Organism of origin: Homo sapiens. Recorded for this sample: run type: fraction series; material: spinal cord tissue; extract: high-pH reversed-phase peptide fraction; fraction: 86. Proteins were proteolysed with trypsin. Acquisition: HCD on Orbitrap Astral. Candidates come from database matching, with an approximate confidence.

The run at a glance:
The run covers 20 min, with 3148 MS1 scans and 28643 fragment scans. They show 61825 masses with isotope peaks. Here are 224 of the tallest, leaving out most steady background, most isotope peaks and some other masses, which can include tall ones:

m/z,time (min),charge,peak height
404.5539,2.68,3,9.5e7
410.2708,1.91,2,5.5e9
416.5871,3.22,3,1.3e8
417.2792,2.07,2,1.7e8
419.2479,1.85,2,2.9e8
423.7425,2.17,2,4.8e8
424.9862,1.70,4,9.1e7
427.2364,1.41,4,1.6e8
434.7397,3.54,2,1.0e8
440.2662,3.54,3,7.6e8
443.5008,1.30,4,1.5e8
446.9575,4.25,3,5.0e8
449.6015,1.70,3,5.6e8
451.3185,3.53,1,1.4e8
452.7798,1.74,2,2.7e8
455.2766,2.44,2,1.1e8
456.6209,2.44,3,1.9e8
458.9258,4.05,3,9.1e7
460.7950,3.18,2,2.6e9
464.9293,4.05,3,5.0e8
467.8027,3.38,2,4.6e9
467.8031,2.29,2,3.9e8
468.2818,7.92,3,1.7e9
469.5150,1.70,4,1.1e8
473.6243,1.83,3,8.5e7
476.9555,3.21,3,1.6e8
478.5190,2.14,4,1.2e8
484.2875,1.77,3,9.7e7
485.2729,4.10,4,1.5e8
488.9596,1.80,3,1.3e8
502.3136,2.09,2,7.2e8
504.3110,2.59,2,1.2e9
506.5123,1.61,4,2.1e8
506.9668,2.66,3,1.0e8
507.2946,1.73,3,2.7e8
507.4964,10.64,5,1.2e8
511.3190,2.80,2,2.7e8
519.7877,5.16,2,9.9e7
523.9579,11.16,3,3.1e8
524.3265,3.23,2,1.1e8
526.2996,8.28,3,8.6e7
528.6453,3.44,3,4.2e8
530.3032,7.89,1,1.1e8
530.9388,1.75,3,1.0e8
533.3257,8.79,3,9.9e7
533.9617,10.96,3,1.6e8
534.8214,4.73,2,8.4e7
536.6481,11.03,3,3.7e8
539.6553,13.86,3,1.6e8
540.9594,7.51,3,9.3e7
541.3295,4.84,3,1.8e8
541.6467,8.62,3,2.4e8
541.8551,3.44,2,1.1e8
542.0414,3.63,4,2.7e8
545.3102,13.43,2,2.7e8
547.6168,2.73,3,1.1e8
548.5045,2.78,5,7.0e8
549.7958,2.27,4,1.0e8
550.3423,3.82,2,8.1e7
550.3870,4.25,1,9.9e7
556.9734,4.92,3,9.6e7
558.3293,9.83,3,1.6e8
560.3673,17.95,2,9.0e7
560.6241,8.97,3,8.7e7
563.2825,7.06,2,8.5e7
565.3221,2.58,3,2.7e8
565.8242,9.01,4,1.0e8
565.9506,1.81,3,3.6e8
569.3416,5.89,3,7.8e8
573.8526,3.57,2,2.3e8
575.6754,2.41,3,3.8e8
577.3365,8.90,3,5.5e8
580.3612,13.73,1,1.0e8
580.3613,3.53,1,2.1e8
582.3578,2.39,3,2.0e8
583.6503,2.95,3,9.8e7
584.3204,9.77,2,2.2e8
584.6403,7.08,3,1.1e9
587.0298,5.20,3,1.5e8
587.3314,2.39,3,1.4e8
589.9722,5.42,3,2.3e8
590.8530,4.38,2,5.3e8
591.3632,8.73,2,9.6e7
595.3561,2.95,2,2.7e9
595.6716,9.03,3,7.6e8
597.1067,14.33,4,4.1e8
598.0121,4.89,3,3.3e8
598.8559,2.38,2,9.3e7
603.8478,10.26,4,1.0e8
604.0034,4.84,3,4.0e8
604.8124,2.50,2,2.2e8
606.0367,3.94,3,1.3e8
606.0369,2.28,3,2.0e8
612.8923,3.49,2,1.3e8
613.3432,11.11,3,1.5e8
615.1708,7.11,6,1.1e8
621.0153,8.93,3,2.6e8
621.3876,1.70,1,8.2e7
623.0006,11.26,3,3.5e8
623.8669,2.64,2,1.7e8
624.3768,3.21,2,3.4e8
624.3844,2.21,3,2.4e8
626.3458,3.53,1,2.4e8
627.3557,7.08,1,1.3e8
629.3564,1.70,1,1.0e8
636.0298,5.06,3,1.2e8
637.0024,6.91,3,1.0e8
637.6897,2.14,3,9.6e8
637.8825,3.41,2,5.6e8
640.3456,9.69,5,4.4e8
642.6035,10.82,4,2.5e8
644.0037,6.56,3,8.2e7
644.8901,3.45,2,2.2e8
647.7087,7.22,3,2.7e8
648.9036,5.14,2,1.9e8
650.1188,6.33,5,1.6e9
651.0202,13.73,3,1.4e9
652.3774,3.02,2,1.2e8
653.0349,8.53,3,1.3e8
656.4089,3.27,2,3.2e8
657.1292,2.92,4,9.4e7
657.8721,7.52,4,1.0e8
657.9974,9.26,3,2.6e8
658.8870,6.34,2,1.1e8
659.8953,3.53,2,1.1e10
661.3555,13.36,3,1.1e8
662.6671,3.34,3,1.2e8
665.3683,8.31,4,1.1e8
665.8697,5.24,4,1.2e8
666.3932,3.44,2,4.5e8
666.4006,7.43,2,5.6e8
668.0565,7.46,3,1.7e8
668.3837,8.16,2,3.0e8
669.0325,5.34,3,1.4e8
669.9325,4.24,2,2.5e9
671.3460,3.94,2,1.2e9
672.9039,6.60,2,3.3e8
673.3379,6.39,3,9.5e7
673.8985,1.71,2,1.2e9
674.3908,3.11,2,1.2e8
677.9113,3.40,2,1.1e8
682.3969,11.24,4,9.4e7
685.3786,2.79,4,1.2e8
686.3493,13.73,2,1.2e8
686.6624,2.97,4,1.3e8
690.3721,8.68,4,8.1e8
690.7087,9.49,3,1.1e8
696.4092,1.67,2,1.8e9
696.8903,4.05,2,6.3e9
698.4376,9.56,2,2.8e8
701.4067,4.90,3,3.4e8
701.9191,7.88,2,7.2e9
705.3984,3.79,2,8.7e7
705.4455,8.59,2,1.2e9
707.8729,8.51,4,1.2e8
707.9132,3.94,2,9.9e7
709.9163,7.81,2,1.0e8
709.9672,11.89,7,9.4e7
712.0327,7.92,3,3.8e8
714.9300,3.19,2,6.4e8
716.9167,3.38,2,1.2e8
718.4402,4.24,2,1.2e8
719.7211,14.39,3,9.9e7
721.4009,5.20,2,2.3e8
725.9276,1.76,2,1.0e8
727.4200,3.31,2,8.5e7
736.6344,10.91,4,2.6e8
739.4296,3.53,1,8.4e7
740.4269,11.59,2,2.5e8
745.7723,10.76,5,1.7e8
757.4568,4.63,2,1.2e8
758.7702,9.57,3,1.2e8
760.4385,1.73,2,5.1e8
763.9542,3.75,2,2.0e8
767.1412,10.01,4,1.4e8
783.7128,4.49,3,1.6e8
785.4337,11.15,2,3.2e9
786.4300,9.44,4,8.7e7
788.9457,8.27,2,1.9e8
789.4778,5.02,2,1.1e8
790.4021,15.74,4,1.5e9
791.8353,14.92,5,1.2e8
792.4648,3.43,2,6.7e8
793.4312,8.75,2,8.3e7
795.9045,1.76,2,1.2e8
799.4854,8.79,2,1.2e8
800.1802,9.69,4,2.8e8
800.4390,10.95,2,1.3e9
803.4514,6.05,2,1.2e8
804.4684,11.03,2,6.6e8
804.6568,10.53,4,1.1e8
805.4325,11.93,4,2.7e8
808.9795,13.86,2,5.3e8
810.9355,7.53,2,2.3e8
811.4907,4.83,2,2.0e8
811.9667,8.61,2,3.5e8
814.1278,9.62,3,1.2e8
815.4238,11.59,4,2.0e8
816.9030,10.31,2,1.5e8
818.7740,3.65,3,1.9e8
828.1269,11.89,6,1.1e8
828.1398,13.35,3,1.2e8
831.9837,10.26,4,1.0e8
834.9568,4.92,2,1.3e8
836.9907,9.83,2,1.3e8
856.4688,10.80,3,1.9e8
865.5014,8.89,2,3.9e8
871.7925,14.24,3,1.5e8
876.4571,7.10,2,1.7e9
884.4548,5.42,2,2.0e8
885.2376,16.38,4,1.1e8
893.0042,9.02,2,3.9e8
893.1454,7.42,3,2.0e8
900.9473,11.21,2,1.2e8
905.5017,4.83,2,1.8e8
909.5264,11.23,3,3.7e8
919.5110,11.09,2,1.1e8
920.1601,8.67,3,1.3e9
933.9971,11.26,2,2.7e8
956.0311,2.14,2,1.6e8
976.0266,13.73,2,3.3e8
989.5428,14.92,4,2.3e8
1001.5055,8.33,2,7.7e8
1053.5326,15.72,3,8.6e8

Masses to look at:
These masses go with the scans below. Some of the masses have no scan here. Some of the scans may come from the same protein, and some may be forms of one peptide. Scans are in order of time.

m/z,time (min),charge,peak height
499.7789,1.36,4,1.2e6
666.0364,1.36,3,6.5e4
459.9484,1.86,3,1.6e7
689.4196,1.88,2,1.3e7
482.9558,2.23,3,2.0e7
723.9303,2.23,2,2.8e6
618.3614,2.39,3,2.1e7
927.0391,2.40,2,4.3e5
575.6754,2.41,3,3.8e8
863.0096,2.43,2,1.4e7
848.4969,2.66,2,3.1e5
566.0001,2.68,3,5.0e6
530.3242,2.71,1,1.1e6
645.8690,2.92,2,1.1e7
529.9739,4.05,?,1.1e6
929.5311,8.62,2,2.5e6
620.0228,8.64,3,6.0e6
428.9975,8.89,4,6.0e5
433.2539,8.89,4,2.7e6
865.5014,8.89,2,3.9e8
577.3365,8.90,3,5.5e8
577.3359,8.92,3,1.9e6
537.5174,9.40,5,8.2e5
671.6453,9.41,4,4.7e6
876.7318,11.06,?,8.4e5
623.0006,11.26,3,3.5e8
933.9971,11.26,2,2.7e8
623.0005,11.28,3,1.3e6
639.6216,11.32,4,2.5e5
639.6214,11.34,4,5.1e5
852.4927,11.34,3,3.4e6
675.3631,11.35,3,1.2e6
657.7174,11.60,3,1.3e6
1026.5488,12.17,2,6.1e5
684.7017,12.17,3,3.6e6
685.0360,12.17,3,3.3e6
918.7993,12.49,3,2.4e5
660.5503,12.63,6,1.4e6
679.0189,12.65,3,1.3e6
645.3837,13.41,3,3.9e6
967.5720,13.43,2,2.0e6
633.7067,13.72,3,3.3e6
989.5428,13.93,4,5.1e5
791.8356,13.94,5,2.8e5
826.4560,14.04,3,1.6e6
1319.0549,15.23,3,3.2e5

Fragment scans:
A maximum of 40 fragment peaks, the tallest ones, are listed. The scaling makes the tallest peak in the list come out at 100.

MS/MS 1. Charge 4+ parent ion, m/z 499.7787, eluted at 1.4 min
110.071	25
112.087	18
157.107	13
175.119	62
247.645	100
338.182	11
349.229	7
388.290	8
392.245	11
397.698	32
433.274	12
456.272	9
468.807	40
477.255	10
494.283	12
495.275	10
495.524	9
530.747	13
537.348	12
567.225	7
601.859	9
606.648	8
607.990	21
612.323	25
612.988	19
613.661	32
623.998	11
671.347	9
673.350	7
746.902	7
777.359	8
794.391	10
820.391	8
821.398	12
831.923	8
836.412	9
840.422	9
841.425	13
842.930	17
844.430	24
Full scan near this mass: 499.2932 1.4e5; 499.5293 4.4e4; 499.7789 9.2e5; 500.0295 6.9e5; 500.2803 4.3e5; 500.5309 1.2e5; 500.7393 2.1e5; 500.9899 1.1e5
Fragment matches: 110.071 immonium H | 112.087 immonium R-NH3 | 157.107 y1-H2O | 175.119 y1 | 247.645 y3++ | 397.698 y6++ | 433.274 b1 | 468.807 b3++ | 477.255 y3-NH3 | 494.283 y3 | 495.275 precursor-H2O++++ | 495.524 precursor-NH3++++ | 530.747 y8++ | 537.348 b4++ | 601.859 b5++ | 607.990 b10+++ | 746.902 y9++ | 777.359 y6-NH3 | 794.391 y6
Proposed sequence: (+304.21)-QAK(+304.21)HEANDYRR (prob. 0.99)
Source protein: Glial fibrillary acidic protein (GFAP, P14136)

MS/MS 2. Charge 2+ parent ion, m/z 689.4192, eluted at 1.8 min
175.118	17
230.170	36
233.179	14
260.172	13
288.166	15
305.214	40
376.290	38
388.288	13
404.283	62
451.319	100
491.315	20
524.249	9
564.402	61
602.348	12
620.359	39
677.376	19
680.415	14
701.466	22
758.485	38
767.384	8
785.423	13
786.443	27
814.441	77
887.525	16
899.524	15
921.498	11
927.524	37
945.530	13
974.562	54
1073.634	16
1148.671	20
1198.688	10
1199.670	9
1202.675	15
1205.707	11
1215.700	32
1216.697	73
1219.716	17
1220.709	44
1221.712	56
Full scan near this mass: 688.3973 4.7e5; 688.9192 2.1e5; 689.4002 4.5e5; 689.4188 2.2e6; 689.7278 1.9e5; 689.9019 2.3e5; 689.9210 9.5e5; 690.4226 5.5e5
Fragment matches: 305.214 whole tag | 376.290 a1 | 404.283 b1 | 451.319 y1 | 491.315 b2 | 564.402 y2 | 602.348 b3-H2O | 620.359 b3 | 677.376 b4 | 680.415 precursor-H2O++ | 701.466 y3 | 758.485 y4 | 786.443 a5 | 814.441 b5 | 887.525 y5 | 899.524 a6 | 927.524 b6 | 974.562 y6
Proposed sequence: (+304.21)-VSEGHLK(+304.21) (prob. 0.99)
Source protein: Glial fibrillary acidic protein (GFAP, P14136)

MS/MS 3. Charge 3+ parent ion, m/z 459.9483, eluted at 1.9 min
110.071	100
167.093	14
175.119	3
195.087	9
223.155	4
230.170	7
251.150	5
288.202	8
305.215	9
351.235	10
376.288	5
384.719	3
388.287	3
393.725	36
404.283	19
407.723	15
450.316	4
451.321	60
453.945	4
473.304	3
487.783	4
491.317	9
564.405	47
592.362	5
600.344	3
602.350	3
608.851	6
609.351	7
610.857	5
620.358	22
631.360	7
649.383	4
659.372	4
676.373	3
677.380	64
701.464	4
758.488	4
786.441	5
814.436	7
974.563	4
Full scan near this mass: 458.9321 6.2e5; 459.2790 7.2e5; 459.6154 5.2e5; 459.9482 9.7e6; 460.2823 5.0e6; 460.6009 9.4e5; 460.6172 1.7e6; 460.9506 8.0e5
The same neutral mass as scan 2, at another charge and at about the same time. Shared peaks include that scan's b3, b4, b5, y1, y2, y3, y4 and y6.
Fragment matches: 110.071 immonium H | 167.093 int GH-CO | 195.087 int GH | 223.155 int HL-CO | 251.150 int HL | 305.215 whole tag | 351.235 y3++ | 376.288 a1 | 404.283 b1 | 407.723 b5++ | 451.321 y1 | 453.945 precursor-H2O+++ | 473.304 b2-H2O | 487.783 y6++ | 491.317 b2 | 564.405 y2 | 592.362 a3 | 602.350 b3-H2O | 620.358 b3 | 649.383 a4 | 659.372 b4-H2O | 677.380 b4 | 701.464 y3 | 758.488 y4 | 786.441 a5 | 814.436 b5 | 974.563 y6
Proposed sequence: (+304.21)-VSEGHLK(+304.21) (prob. 0.99)
Source protein: Glial fibrillary acidic protein (GFAP, P14136)

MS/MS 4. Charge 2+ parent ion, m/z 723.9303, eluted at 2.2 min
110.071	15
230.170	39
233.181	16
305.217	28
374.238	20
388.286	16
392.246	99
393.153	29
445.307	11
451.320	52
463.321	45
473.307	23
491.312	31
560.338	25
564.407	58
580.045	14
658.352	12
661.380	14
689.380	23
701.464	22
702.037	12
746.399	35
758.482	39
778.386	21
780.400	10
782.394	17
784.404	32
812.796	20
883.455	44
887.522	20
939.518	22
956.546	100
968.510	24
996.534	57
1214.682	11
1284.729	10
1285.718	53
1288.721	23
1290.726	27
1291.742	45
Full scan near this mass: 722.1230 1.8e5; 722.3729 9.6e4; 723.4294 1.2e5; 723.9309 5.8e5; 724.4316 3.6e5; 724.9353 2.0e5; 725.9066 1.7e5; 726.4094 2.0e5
Relative to scan 2, the neutral mass is about 69.02 Da heavier. Recurring here: that scan's y1, y2, y3, y4 and y5. Moved by the same mass: scan 2's b2 to 560.338 (b3 here), b3 to 689.380 (b4 here), b4 to 746.399 (b5 here), b5 to 883.455 (b6 here), b6 to 996.534 (b7 here).
Fragment matches: 110.071 immonium H | 392.246 b1 | 393.153 int S(-18.01)EGH | 451.320 y1 | 463.321 a2 | 473.307 b2-H2O | 491.312 b2 | 560.338 b3 | 564.407 y2 | 661.380 a4 | 689.380 b4 | 701.464 y3 | 746.399 b5 | 758.482 y4 | 883.455 b6 | 887.522 y5 | 939.518 y6-NH3 | 956.546 y6 | 996.534 b7
Proposed sequence: (+304.21)-SVS(-18.01)EGHLK(+304.21) (prob. 0.90)
Source protein: Glial fibrillary acidic protein (GFAP, P14136)

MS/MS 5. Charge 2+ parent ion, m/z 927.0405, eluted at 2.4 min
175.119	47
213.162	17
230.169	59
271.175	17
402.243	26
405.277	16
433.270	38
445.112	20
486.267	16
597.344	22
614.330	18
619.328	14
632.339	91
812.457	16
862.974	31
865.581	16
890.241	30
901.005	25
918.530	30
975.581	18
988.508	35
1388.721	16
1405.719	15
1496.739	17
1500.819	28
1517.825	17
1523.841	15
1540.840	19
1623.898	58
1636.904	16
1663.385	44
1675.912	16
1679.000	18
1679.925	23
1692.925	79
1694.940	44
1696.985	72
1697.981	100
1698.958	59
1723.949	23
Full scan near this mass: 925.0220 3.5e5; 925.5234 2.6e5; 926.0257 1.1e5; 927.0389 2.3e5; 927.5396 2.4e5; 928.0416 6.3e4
Fragment matches: 175.119 y1 | 271.175 y2-NH3 | 402.243 y3 | 405.277 a1 | 433.270 b1 | 486.267 y4-NH3 | 614.330 y5-H2O | 632.339 y5 | 865.581 b2 | 918.530 precursor-NH3++ | 988.508 y8
Proposed sequence: (+304.21)-QK(+304.21)LQDETNLR (prob. 0.98)
Source protein: Glial fibrillary acidic protein (GFAP, P14136)

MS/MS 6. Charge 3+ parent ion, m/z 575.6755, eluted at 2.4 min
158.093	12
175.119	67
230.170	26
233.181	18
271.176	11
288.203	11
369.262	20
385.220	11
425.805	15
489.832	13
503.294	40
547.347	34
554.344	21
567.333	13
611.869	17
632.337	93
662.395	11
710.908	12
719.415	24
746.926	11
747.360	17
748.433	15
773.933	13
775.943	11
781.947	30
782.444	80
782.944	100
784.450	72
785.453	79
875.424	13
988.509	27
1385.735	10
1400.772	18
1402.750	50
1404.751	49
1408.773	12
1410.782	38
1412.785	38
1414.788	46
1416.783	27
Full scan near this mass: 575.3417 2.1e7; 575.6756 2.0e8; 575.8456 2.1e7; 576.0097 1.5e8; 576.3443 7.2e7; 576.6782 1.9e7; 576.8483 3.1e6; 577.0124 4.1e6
Compared with scan 5, the neutral mass is about 128.06 Da lighter. The two peak together, so the shorter may have broken off the longer in the ion source. Shared peaks include that scan's y1, y5 and y8.
Fragment matches: 158.093 y1-NH3 | 175.119 y1 | 271.176 y2-NH3 | 288.203 y2 | 369.262 b1++ | 385.220 y3-NH3 | 425.805 b2++ | 489.832 b3++ | 503.294 y4 | 547.347 b4++ | 611.869 b5++ | 632.337 y5 | 662.395 b6++ | 710.908 b7-NH3++ | 719.415 b7++ | 747.360 y6 | 875.424 y7 | 988.509 y8
Proposed sequence: (+304.21)-K(+304.21)LQDETNLR (prob. 0.99)
Source protein: Glial fibrillary acidic protein (GFAP, P14136)

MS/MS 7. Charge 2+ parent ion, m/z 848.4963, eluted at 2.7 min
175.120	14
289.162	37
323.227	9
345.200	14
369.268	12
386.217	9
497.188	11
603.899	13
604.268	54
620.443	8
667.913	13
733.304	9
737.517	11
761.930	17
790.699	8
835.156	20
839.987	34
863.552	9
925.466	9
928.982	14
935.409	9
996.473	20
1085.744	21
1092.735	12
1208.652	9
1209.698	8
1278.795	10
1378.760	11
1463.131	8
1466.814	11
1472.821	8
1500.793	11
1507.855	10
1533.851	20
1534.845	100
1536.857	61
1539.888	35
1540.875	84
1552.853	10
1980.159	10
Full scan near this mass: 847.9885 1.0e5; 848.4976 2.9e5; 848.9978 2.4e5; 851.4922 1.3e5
Fragment matches: 175.120 y1 | 289.162 y2 | 604.268 y5 | 733.304 y6 | 737.517 b1 | 839.987 precursor-NH3++ | 1092.735 b4 | 1278.795 b6
Proposed sequence: (+304.21)-K(+304.21)LLEGEENR (prob. 0.99)
Source protein: Glial fibrillary acidic protein (GFAP, P14136)

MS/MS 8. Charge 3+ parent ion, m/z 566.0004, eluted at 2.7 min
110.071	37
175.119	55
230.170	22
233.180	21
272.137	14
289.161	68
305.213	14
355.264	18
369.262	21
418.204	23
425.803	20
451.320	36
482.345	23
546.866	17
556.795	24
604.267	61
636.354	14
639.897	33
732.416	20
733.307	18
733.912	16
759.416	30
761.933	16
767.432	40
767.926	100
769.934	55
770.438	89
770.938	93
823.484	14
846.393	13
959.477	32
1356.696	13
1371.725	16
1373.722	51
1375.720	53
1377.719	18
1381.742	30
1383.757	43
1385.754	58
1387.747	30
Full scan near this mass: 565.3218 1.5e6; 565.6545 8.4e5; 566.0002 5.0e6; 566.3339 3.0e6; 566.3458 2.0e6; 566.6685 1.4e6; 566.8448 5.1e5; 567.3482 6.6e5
The same neutral mass as scan 7, at another charge and at about the same time. Shared peaks include that scan's y1, y2, y5 and y6.
Fragment matches: 175.119 y1 | 272.137 y2-NH3 | 289.161 y2 | 305.213 whole tag | 369.262 b1++ | 418.204 y3 | 425.803 b2++ | 482.345 b3++ | 546.866 b4++ | 604.267 y5 | 639.897 b6++ | 733.307 y6 | 846.393 y7 | 959.477 y8
Proposed sequence: (+304.21)-K(+304.21)LLEGEENR (prob. 0.99)
Source protein: Glial fibrillary acidic protein (GFAP, P14136)

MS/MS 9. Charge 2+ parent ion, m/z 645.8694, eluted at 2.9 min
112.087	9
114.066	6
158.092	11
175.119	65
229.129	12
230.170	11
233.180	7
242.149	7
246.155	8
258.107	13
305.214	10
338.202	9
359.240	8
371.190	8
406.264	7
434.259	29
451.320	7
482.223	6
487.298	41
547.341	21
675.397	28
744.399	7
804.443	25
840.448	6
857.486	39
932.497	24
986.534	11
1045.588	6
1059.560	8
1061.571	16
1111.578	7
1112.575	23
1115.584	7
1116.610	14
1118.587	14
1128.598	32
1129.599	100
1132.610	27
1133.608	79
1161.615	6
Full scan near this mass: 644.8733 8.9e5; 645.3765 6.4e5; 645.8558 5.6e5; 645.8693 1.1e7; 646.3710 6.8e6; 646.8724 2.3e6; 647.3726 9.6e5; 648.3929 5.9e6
Fragment matches: 112.087 immonium R-NH3 | 158.092 y1-NH3 | 175.119 y1 | 229.129 y2-NH3 | 242.149 int LQ | 246.155 y2 | 258.107 int QE | 305.214 whole tag | 359.240 y3 | 371.190 int LQE | 406.264 a1 | 434.259 b1 | 487.298 y4 | 547.341 b2 | 675.397 b3 | 744.399 y6 | 804.443 b4 | 840.448 y7-NH3 | 857.486 y7 | 932.497 b5 | 1045.588 b6 | 1116.610 b7
Proposed sequence: (+304.21)-ELQEQLAR (prob. 0.99)
Source protein: Glial fibrillary acidic protein (GFAP, P14136)

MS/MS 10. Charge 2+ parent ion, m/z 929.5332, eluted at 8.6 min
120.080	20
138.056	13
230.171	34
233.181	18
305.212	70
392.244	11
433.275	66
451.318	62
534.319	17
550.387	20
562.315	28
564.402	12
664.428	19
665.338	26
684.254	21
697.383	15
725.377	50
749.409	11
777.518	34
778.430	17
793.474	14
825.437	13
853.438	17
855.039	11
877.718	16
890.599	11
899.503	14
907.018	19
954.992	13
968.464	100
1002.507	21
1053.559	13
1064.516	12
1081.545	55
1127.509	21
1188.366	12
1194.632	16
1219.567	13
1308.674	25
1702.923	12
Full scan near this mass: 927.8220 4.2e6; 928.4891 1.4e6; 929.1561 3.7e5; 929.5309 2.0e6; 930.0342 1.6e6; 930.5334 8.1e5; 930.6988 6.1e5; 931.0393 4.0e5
Fragment matches: 305.212 whole tag | 433.275 b1 | 451.318 y1 | 534.319 a2 | 550.387 y2 | 562.315 b2 | 664.428 y3 | 697.383 a3 | 725.377 b3 | 777.518 y4 | 825.437 a4 | 853.438 b4 | 890.599 y5 | 968.464 b5 | 1053.559 a6 | 1064.516 b6-NH3 | 1081.545 b6 | 1194.632 b7 | 1308.674 b8
Proposed sequence: (+304.21)-QEYQDLLNVK(+304.21) (prob. 0.99)
Source protein: Glial fibrillary acidic protein (GFAP, P14136)

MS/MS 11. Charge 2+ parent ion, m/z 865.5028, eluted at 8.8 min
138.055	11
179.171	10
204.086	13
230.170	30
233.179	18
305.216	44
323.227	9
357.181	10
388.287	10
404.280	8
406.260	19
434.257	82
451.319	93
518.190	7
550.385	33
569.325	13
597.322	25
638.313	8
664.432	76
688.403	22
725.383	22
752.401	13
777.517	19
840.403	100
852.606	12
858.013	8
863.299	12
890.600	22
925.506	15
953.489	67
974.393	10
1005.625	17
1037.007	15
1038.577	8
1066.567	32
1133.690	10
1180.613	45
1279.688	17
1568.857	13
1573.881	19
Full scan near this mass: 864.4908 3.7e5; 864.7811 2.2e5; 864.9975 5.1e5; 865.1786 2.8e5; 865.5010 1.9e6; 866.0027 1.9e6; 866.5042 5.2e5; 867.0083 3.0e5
Compared with scan 10, the neutral mass is about 128.06 Da lighter. The peaks in common include that scan's y1, y2, y3, y4 and y5. Shifted by that mass: that scan's b2 to 434.257 (b1 here), b3 to 597.322 (b2 here), b4 to 725.383 (b3 here), b5 to 840.403 (b4 here), b6 to 953.489 (b5 here).
Fragment matches: 305.216 whole tag | 406.260 a1 | 434.257 b1 | 451.319 y1 | 550.385 y2 | 569.325 a2 | 597.322 b2 | 664.432 y3 | 725.383 b3 | 777.517 y4 | 840.403 b4 | 890.600 y5 | 953.489 b5 | 1005.625 y6 | 1038.577 a6 | 1066.567 b6 | 1133.690 y7 | 1180.613 b7 | 1279.688 b8
Proposed sequence: (+304.21)-EYQDLLNVK(+304.21) (prob. 0.99)
Source protein: Glial fibrillary acidic protein (GFAP, P14136) (or a close relative)

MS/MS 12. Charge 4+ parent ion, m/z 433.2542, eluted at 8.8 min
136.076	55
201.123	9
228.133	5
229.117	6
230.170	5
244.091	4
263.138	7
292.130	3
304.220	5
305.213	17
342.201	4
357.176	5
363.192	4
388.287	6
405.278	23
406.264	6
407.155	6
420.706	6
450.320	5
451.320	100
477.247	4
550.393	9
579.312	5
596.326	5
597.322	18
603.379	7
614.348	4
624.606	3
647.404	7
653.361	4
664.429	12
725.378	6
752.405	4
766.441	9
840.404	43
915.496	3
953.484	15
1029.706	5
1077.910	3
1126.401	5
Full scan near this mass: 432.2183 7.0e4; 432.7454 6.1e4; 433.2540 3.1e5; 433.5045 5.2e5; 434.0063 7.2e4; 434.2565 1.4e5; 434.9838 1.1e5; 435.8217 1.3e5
The same neutral mass as scan 11, in a different charge state and at about the same time. The peaks in common include scan 11's b2, b3, b4, b5, y1, y2 and y3.
Fragment matches: 136.076 immonium Y | 201.123 int DL-CO | 228.133 int LN | 229.117 int DL | 244.091 int QD | 292.130 int YQ | 305.213 whole tag | 342.201 int DLL | 357.176 int QDL | 406.264 a1 | 407.155 int YQD | 451.320 y1 | 550.393 y2 | 579.312 b2-H2O | 597.322 b2 | 647.404 y3-NH3 | 664.429 y3 | 725.378 b3 | 840.404 b4 | 953.484 b5
Proposed sequence: (+304.21)-EYQDLLNVK(+304.21) (prob. 0.99)
Source protein: Glial fibrillary acidic protein (GFAP, P14136) (or a close relative)

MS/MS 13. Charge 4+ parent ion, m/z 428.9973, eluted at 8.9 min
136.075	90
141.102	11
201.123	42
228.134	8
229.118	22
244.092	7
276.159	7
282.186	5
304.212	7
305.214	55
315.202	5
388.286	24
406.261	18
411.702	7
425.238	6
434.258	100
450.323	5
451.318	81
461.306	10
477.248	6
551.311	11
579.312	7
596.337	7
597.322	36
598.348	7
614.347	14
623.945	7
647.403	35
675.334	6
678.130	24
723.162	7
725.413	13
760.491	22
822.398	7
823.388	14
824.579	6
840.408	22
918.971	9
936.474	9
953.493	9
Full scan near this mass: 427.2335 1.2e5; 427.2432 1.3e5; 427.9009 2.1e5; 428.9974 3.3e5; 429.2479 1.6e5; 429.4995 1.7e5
Compared with scan 12, the neutral mass is about 17.03 Da lighter. The peaks in common include that scan's b2, b4, b5 and y1. Moved by the same mass: scan 12's y3 to 647.403.
Fragment matches: 136.075 immonium Y | 201.123 int DL-CO | 229.118 int DL | 244.092 int QD | 305.214 whole tag | 406.261 a1 | 434.258 b1 | 451.318 y1 | 579.312 b2-H2O | 597.322 b2 | 647.403 y3 | 760.491 y4 | 822.398 b4-H2O | 823.388 b4-NH3 | 840.408 b4 | 936.474 b5-NH3 | 953.493 b5
Proposed sequence: (+304.21)-EYQDLLN(-17.03)VK(+304.21) (prob. 0.70) or another sequence or form (prob. 0.30)
Source protein: Glial fibrillary acidic protein (GFAP, P14136) (or a close relative), if the peptide is right

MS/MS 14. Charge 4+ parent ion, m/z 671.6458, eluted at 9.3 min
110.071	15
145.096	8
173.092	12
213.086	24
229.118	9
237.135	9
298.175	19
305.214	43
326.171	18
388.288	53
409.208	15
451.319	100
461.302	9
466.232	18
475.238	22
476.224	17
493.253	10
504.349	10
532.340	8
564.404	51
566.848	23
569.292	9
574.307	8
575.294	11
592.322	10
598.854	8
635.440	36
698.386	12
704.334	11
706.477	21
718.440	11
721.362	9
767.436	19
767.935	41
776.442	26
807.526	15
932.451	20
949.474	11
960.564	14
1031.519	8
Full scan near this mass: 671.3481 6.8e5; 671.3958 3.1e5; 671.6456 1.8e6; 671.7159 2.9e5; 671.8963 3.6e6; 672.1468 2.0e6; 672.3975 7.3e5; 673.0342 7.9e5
Fragment matches: 110.071 immonium H | 145.096 int TA-CO | 173.092 int TA | 213.086 int PD | 229.118 int VE | 237.135 int VH | 305.214 whole tag | 326.171 int PDL | 451.319 y1 | 466.232 b8-H2O++ | 475.238 b8++ | 476.224 b4-NH3 | 493.253 b4 | 504.349 int AK(+304.21) | 564.404 y2 | 566.848 y8++ | 569.292 int PDLTAA | 574.307 b5-H2O | 575.294 b5-NH3 | 592.322 b5 | 635.440 y3 | 704.334 b6-NH3 | 706.477 y4 | 718.440 int DVAK(+304.21) | 721.362 b6 | 767.436 b11-H2O++ | 767.935 b11-NH3++ | 776.442 b11++ | 807.526 y5 | 932.451 b8-NH3 | 949.474 b8 | 1031.519 b9-NH3
Proposed sequence: QQVHVELDVAK(+304.21)PDLTAALK(+304.21) (prob. 0.99)
Source protein: Glial fibrillary acidic protein (GFAP, P14136)

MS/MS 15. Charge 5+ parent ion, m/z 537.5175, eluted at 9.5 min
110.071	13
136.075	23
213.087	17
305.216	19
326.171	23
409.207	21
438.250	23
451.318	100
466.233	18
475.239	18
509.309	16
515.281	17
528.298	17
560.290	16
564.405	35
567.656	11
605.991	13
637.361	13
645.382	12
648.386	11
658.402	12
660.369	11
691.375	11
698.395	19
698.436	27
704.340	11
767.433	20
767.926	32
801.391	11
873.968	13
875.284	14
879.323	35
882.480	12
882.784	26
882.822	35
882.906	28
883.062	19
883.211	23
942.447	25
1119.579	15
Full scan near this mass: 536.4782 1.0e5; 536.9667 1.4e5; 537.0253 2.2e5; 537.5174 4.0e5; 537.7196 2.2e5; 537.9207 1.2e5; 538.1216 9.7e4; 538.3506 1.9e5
Same neutral mass as scan 14, in a different charge state and at about the same time. The peaks in common include that scan's b8++, y1 and y2.
Fragment matches: 110.071 immonium H | 213.087 int PD | 326.171 int PDL | 409.207 b7-NH3++ | 451.318 y1 | 466.233 b8-H2O++ | 475.239 b8++ | 509.309 y7-H2O++ | 560.290 b10++ | 564.405 y2 | 645.382 int K(+304.21)PD | 704.340 b6-NH3 | 767.433 b11-H2O++ | 767.926 b11-NH3++ | 873.968 b13-NH3++ | 882.480 b13++ | 1119.579 b10
Proposed sequence: QQVHVELDVAK(+304.21)PDLTAALK(+304.21) (prob. 0.80) or another sequence or form (prob. 0.20)
Source protein: Glial fibrillary acidic protein (GFAP, P14136), if the peptide is right

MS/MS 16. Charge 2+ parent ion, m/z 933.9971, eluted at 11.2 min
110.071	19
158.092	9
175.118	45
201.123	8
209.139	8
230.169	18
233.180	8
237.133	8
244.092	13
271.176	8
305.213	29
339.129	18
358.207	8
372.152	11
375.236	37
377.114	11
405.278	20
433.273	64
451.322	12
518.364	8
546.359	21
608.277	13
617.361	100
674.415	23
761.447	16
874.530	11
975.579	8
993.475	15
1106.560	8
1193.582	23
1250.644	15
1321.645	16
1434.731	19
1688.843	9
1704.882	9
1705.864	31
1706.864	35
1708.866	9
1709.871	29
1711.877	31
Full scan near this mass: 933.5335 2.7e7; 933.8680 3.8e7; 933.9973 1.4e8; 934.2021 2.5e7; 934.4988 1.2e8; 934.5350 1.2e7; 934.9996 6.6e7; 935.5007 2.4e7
Fragment matches: 158.092 y1-NH3 | 175.118 y1 | 201.123 int SL | 271.176 y2-NH3 | 305.213 whole tag | 358.207 y3-NH3 | 375.236 y3 | 377.114 int TC(+57.02)D | 405.278 a1 | 433.273 b1 | 518.364 a2 | 546.359 b2 | 617.361 y5 | 674.415 b3 | 761.447 b4 | 874.530 b5 | 975.579 b6 | 993.475 y8 | 1106.560 y9 | 1193.582 y10 | 1250.644 b8 | 1321.645 y11 | 1434.731 y12
Proposed sequence: (+304.21)-QLQSLTC(+57.02)DLESLR (prob. 0.99)
Source protein: Glial fibrillary acidic protein (GFAP, P14136)

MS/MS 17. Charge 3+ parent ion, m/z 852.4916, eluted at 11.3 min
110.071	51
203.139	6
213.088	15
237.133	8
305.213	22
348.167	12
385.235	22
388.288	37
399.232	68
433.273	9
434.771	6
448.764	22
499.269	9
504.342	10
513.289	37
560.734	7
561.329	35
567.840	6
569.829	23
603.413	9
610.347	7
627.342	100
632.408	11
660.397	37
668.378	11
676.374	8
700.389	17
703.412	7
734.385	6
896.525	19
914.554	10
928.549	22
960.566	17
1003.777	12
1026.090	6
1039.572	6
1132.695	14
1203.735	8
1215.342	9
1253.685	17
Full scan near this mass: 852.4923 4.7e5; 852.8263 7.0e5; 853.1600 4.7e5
Fragment matches: 110.071 immonium H | 203.139 y2 | 213.088 int PD | 237.133 int VH | 305.213 whole tag | 399.232 b4++ | 433.273 b1 | 448.764 b5++ | 504.342 int AK(+304.21) | 513.289 b6++ | 561.329 b2 | 569.829 b7++ | 603.413 int VAK(+304.21) | 627.342 b8++ | 632.408 a3 | 660.397 b3 | 700.389 y7 | 896.525 b5 | 928.549 b11++ | 1132.695 y8 | 1203.735 y9 | 1253.685 b8
Proposed sequence: (+304.21)-QQVHVELDVAK(+304.21)PDLTAAL (prob. 0.99)
Source protein: Glial fibrillary acidic protein (GFAP, P14136)

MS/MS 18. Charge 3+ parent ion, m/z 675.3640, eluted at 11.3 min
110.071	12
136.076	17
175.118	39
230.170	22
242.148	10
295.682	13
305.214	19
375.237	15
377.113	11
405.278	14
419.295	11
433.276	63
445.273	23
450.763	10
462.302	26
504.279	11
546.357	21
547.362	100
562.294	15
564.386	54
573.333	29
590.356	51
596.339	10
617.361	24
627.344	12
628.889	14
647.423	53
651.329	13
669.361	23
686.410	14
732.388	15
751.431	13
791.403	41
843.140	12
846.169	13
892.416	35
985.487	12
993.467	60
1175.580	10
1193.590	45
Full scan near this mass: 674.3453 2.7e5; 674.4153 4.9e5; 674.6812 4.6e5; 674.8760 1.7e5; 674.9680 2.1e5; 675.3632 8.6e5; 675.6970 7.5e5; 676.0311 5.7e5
Relative to scan 16, this peptide measures about 157.09 Da heavier. Shared peaks include that scan's y1, y3, y5, y8 and y10. Shifted by that mass: scan 16's b1 to 590.356 (b2 here).
Fragment matches: 175.118 y1 | 242.148 int QL | 295.682 b2++ | 305.214 whole tag | 375.237 y3 | 377.113 int TC(+57.02)D | 450.763 b5-H2O++ | 462.302 b1 | 504.279 y4 | 573.333 b2-NH3 | 590.356 b2 | 617.361 y5 | 669.361 precursor-H2O+++ | 686.410 b3-NH3 | 732.388 y6 | 892.416 y7 | 993.467 y8 | 1175.580 y10-H2O | 1193.590 y10
Proposed sequence: (+304.21)-R(+0.98)QLQSLTC(+57.02)DLESLR (prob. 0.90)
Source protein: Glial fibrillary acidic protein (GFAP, P14136)

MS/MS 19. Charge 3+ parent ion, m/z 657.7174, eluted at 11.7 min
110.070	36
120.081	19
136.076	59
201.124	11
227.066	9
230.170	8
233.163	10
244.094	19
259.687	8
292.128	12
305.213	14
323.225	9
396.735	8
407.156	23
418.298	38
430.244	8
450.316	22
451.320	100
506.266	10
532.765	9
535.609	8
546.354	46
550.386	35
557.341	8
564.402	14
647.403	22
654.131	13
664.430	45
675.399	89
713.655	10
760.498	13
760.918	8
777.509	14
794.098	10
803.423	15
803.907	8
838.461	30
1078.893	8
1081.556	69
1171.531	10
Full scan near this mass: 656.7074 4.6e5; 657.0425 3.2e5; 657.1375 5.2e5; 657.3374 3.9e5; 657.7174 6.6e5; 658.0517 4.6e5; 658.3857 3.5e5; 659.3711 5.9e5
Relative to scan 10, the neutral mass is about 113.08 Da heavier. Recurring here: scan 10's y1, y2, y3 and y4. Moved by the same mass: that scan's b1 to 546.354 (b2 here), b2 to 675.399 (b3 here), b3 to 838.461 (b4 here), b5 to 1081.556 (b6 here).
Fragment matches: 136.076 immonium Y | 244.094 int QD | 292.128 int YQ | 305.213 whole tag | 407.156 int YQD | 418.298 b1 | 451.320 y1 | 546.354 b2 | 550.386 y2 | 647.403 a3 | 664.430 y3 | 675.399 b3 | 777.509 y4 | 838.461 b4 | 1081.556 b6
Proposed sequence: (+304.21)-LQEYQDLLNVK(+304.21) (prob. 0.99)
Source protein: Glial fibrillary acidic protein (GFAP, P14136)

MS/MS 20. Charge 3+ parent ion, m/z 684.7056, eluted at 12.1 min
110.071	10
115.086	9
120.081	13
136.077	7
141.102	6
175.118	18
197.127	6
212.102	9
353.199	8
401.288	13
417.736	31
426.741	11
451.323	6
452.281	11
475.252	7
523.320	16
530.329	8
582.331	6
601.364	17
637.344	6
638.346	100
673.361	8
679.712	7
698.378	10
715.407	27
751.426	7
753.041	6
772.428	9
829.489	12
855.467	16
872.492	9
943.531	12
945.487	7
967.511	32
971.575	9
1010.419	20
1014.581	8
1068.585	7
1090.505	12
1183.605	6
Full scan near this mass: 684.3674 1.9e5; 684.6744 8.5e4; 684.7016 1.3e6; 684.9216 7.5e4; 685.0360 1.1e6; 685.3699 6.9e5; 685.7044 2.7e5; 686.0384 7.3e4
Fragment matches: 120.081 immonium F | 175.118 y1 | 401.288 y3 | 452.281 b1 | 523.320 b2 | 530.329 y4 | 601.364 y5 | 638.346 b3 | 698.378 y6-NH3 | 715.407 y6 | 751.426 b4 | 855.467 y7-NH3 | 872.492 y7 | 943.531 y8 | 967.511 b6 | 1014.581 y9 | 1068.585 y10-NH3 | 1183.605 y11-NH3
Proposed sequence: (+304.21)-FADLTDAAAR(+0.98)NAELLR (prob. 0.90)
Source protein: Glial fibrillary acidic protein (GFAP, P14136)

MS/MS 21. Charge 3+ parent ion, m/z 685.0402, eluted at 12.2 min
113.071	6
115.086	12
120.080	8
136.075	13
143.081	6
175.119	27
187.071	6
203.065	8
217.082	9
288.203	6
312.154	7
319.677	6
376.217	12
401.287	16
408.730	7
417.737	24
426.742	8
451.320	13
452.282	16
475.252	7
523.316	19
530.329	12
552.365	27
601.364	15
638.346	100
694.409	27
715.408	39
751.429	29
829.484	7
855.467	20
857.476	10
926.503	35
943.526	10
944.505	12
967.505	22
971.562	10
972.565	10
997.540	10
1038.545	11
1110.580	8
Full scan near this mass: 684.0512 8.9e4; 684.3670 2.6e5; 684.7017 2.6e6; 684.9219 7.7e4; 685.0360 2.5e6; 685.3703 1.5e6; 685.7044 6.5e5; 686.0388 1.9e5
Fragment matches: 115.086 int AA-CO | 120.080 immonium F | 143.081 int AA | 175.119 y1 | 187.071 int AD | 217.082 int TD | 288.203 y2 | 401.287 y3 | 452.282 b1 | 523.316 b2 | 530.329 y4 | 601.364 y5 | 638.346 b3 | 751.429 b4 | 855.467 y7-NH3 | 926.503 y8-NH3 | 943.526 y8 | 967.505 b6 | 997.540 y9-NH3 | 1038.545 b7
Proposed sequence: (+304.21)-FADLTDAAARN(+0.98)AELLR at M+1 (prob. 0.90)
Source protein: Glial fibrillary acidic protein (GFAP, P14136)

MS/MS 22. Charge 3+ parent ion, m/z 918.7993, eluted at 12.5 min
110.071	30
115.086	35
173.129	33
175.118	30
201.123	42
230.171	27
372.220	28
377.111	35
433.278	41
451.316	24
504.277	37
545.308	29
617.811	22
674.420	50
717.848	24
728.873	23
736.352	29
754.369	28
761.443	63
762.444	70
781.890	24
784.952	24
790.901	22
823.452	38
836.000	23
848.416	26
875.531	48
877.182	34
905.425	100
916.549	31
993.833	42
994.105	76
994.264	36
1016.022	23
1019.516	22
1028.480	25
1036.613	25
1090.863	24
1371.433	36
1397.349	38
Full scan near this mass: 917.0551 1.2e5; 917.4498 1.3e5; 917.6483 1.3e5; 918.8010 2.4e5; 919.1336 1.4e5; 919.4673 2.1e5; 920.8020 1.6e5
Fragment matches: 175.118 y1 | 377.111 int TC(+57.02)D | 433.278 b1 | 504.277 y4 | 674.420 b3 | 761.443 b4 | 848.416 y7 | 905.425 y8
Proposed sequence: (+304.21)-QLQSLTC(+57.02)DLESLR(+0.98)GTNESLER (prob. 0.45) or another sequence or form (prob. 0.55)
Source protein: Glial fibrillary acidic protein (GFAP, P14136), if the peptide is right

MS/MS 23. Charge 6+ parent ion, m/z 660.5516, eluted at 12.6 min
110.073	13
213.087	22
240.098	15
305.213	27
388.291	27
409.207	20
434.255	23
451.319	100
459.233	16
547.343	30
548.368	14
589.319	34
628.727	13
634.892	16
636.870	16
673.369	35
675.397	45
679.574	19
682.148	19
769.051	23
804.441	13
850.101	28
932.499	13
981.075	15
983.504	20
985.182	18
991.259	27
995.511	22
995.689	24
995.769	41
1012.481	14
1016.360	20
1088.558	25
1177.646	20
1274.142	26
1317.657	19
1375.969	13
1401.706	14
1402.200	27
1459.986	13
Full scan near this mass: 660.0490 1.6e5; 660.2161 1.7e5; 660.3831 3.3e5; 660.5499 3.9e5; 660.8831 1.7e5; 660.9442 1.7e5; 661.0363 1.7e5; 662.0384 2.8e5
Fragment matches: 110.073 immonium H | 305.213 whole tag | 434.255 b1 | 451.319 y1 | 547.343 b2 | 636.870 b8++ | 675.397 b3 | 804.441 b4 | 932.499 b5
Proposed sequence: (+304.21)-ELQEQLARQQVHVELDVAK(+304.21)PDLTAALK(+304.21) at M+3 (prob. 0.80) or (+304.21)-ELQEQLARQ(+0.98)QVHVELDVAK(+304.21)PDLTAALK(+304.21) at M+2 (prob. 0.05) or (+304.21)-ELQEQLARQQ(+0.98)VHVELDVAK(+304.21)PDLTAALK(+304.21) at M+2 (prob. 0.05)
The extra dalton could be deamidation or an isotope peak.
Source protein: Glial fibrillary acidic protein (GFAP, P14136)

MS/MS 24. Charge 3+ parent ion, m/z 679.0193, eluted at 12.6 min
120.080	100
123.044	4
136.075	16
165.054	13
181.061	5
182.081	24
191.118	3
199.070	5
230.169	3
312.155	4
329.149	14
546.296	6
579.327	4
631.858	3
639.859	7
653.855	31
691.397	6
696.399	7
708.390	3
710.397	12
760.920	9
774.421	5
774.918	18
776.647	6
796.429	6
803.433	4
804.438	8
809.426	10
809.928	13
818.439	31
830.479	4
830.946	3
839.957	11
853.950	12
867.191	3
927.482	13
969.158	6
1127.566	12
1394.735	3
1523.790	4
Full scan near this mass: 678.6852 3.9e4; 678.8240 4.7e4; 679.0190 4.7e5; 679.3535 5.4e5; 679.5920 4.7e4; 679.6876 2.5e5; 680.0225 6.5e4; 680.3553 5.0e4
Fragment matches: 120.080 immonium F | 136.075 immonium Y | 182.081 y1 | 329.149 y2 | 653.855 b9++ | 691.397 b4 | 710.397 b10++ | 774.918 b11++ | 809.426 b12-H2O++ | 809.928 b12-NH3++ | 818.439 b12++ | 853.950 b13++ | 927.482 b14++
Proposed sequence: (+304.21)-ASLDRPFTNLESAFY (prob. 0.99)
Source protein: Dolichyl-diphosphooligosaccharide--protein glycosyltransferase subunit 2 (RPN2, P04844)

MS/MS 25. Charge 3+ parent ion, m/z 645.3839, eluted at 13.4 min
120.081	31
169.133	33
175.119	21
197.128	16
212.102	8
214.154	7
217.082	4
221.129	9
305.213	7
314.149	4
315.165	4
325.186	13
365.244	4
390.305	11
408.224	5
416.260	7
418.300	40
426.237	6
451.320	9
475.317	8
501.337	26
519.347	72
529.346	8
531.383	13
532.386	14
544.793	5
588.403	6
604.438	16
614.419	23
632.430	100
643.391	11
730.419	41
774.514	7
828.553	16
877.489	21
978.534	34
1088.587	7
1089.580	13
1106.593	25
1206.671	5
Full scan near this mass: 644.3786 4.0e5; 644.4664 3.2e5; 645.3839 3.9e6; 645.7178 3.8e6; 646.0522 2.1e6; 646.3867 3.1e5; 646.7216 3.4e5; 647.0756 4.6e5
Fragment matches: 120.081 immonium F | 169.133 int PV-CO | 175.119 y1 | 197.128 int PV | 305.213 whole tag | 315.165 int SNL | 325.186 int PVQ | 390.305 a1 | 416.260 y3 | 418.300 b1 | 426.237 int PVQT | 501.337 b2-H2O | 519.347 b2 | 529.346 y4 | 544.793 y9-H2O++ | 604.438 a3 | 614.419 b3-H2O | 632.430 b3 | 643.391 y5 | 730.419 y6 | 828.553 b5 | 877.489 y7 | 978.534 y8 | 1088.587 y9-H2O | 1089.580 y9-NH3 | 1106.593 y9
Proposed sequence: (+304.21)-ITIPVQTFSNLQIR (prob. 0.99)
Source protein: Glial fibrillary acidic protein (GFAP, P14136)

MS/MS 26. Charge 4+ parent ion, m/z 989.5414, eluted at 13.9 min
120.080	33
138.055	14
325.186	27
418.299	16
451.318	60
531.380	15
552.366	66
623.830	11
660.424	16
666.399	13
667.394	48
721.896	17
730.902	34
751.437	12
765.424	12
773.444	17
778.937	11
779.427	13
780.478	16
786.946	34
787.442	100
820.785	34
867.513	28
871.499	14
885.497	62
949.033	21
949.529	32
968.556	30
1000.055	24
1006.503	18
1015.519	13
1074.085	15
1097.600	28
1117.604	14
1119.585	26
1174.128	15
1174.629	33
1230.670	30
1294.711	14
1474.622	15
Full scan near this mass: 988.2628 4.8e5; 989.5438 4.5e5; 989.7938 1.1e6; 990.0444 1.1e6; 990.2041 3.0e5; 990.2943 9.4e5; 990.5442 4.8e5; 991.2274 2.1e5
Fragment matches: 120.080 immonium F | 325.186 int PVQ | 418.299 b1 | 451.318 y1 | 531.380 b2 | 552.366 y2 | 623.830 b8++ | 660.424 b3 | 667.394 y3 | 721.896 b10-H2O++ | 730.902 b10++ | 780.478 y4 | 787.442 b11++ | 867.513 y5 | 885.497 b13++ | 949.529 b14++ | 968.556 y6 | 1000.055 b15++ | 1097.600 y7 | 1174.128 b18++ | 1174.629 b18++ iso1 | 1230.670 b19++ | 1294.711 b20++
Proposed sequence: (+304.21)-LLEGEEN(+0.98)RITIPVQTFSNLQIRETSLDTK(+304.21) at M+1 (prob. 0.90)
Source protein: Glial fibrillary acidic protein (GFAP, P14136)

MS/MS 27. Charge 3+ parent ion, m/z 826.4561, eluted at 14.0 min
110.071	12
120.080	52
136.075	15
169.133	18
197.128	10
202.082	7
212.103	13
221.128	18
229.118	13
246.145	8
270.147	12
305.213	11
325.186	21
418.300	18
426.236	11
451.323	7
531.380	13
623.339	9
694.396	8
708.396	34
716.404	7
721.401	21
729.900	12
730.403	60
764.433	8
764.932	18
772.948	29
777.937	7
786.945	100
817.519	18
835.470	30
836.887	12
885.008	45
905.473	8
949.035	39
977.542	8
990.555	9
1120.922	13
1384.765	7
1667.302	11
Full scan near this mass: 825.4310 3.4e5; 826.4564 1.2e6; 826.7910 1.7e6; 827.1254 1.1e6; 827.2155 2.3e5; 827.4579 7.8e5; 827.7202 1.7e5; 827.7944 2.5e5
Fragment matches: 120.080 immonium F | 169.133 int PV-CO | 197.128 int PV | 202.082 int SN | 229.118 y2-NH3 | 246.145 y2 | 305.213 whole tag | 325.186 int PVQ | 418.300 b1 | 426.236 int PVQT | 531.380 b2 | 623.339 b8++ | 721.401 b10-H2O++ | 730.403 b10++ | 777.937 b11-H2O++ | 786.945 b11++ | 835.470 b12++ | 885.008 b13++ | 905.473 y8 | 949.035 b14++ | 990.555 b15-H2O++
Proposed sequence: (+304.21)-LLEGEENRITIPVQTFSNL (prob. 0.99)
Source protein: Glial fibrillary acidic protein (GFAP, P14136)

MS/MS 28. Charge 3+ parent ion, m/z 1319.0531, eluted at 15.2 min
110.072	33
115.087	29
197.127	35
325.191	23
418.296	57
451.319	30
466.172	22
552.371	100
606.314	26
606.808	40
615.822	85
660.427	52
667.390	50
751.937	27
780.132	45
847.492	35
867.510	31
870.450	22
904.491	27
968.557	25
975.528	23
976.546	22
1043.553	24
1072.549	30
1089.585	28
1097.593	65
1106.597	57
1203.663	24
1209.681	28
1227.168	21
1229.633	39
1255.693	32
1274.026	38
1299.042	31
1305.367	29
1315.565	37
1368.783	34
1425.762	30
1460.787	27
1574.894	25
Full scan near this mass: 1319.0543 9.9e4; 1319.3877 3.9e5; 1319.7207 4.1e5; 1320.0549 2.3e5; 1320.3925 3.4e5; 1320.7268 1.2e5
Fragment matches: 325.191 y3-H2O++ | 418.296 b1 | 451.319 y1 | 552.371 y2 | 660.427 b3 | 667.390 y3 | 867.510 y5 | 968.557 y6 | 975.528 b6 | 1072.549 b7-H2O | 1097.593 y7 | 1229.633 b8-NH3 | 1460.787 b10
Proposed sequence: (+304.21)-LLEGEEN(+0.98)RITIPVQTFSNLQIRETSLDTK(+304.21) at M+1 (prob. 0.75) or (+304.21)-LLEGEENRITIPVQTFSN(+0.98)LQIRETSLDTK(+304.21) at M+1 (prob. 0.05) or another sequence or form (prob. 0.20)
Source protein: Glial fibrillary acidic protein (GFAP, P14136), if the peptide is right

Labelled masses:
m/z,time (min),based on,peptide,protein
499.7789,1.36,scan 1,(+304.21)-QAK(+304.21)HEANDYRR,GFAP
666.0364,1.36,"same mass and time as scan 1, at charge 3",(+304.21)-QAK(+304.21)HEANDYRR,GFAP
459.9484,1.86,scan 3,(+304.21)-VSEGHLK(+304.21),GFAP
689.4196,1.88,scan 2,(+304.21)-VSEGHLK(+304.21),GFAP
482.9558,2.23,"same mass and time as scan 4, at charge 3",(+304.21)-SVS(-18.01)EGHLK(+304.21),GFAP
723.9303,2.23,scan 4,(+304.21)-SVS(-18.01)EGHLK(+304.21),GFAP
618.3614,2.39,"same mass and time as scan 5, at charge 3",(+304.21)-QK(+304.21)LQDETNLR,GFAP
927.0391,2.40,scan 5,(+304.21)-QK(+304.21)LQDETNLR,GFAP
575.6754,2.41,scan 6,(+304.21)-K(+304.21)LQDETNLR,GFAP
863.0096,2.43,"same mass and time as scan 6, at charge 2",(+304.21)-K(+304.21)LQDETNLR,GFAP
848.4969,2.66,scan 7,(+304.21)-K(+304.21)LLEGEENR,GFAP
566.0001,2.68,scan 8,(+304.21)-K(+304.21)LLEGEENR,GFAP
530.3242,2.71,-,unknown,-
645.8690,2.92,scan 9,(+304.21)-ELQEQLAR,GFAP
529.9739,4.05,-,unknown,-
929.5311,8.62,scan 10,(+304.21)-QEYQDLLNVK(+304.21),GFAP
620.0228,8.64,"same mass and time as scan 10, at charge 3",(+304.21)-QEYQDLLNVK(+304.21),GFAP
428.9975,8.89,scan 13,(+304.21)-EYQDLLN(-17.03)VK(+304.21) (uncertain),"GFAP (or a close relative), if the peptide is right"
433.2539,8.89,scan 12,(+304.21)-EYQDLLNVK(+304.21),GFAP (or a close relative)
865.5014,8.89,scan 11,(+304.21)-EYQDLLNVK(+304.21),GFAP (or a close relative)
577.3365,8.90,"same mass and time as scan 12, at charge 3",(+304.21)-EYQDLLNVK(+304.21),GFAP (or a close relative)
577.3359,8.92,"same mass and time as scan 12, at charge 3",(+304.21)-EYQDLLNVK(+304.21),GFAP (or a close relative)
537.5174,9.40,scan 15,QQVHVELDVAK(+304.21)PDLTAALK(+304.21) (uncertain),"GFAP, if the peptide is right"
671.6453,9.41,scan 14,QQVHVELDVAK(+304.21)PDLTAALK(+304.21),GFAP
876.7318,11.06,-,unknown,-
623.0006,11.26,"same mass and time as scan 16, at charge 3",(+304.21)-QLQSLTC(+57.02)DLESLR,GFAP
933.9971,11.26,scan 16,(+304.21)-QLQSLTC(+57.02)DLESLR,GFAP
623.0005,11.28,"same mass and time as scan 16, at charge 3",(+304.21)-QLQSLTC(+57.02)DLESLR,GFAP
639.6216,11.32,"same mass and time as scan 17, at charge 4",(+304.21)-QQVHVELDVAK(+304.21)PDLTAAL,GFAP
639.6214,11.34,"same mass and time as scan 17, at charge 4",(+304.21)-QQVHVELDVAK(+304.21)PDLTAAL,GFAP
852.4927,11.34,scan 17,(+304.21)-QQVHVELDVAK(+304.21)PDLTAAL,GFAP
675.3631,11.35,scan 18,(+304.21)-R(+0.98)QLQSLTC(+57.02)DLESLR,GFAP
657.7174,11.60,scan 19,(+304.21)-LQEYQDLLNVK(+304.21),GFAP
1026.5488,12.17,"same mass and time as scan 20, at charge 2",(+304.21)-FADLTDAAAR(+0.98)NAELLR,GFAP
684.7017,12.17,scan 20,(+304.21)-FADLTDAAAR(+0.98)NAELLR,GFAP
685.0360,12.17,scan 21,(+304.21)-FADLTDAAARN(+0.98)AELLR at M+1,GFAP
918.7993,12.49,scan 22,(+304.21)-QLQSLTC(+57.02)DLESLR(+0.98)GTNESLER (only a guess),"GFAP, if the peptide is right"
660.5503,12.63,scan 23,(+304.21)-ELQEQLARQQVHVELDVAK(+304.21)PDLTAALK(+304.21) at M+3 (uncertain),GFAP
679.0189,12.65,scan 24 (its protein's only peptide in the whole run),(+304.21)-ASLDRPFTNLESAFY,RPN2 (rests on one peptide)
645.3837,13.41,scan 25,(+304.21)-ITIPVQTFSNLQIR,GFAP
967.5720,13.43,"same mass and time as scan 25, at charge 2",(+304.21)-ITIPVQTFSNLQIR,GFAP
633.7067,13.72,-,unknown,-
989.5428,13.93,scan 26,(+304.21)-LLEGEEN(+0.98)RITIPVQTFSNLQIRETSLDTK(+304.21) at M+1,GFAP
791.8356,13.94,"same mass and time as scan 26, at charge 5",(+304.21)-LLEGEEN(+0.98)RITIPVQTFSNLQIRETSLDTK(+304.21) at M+1,GFAP
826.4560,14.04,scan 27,(+304.21)-LLEGEENRITIPVQTFSNL,GFAP
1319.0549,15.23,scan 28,(+304.21)-LLEGEEN(+0.98)RITIPVQTFSNLQIRETSLDTK(+304.21) at M+1 (uncertain),"GFAP, if the peptide is right"

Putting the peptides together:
- Scans 1, 2, 3, 4, 5, 6, 7, 8, 9, 10, 11, 12, 14, 16, 17, 18, 19, 20, 21, 23, 25, 26 and 27: 19 peptides of Glial fibrillary acidic protein (GFAP, P14136). These scans cover residues 153-162, 210-236, 261-300, 346-356 and 368-405 of its 432 residues. 1 of the peptides could also come from a close relative. Scans 13, 15, 22 and 28 may belong here too.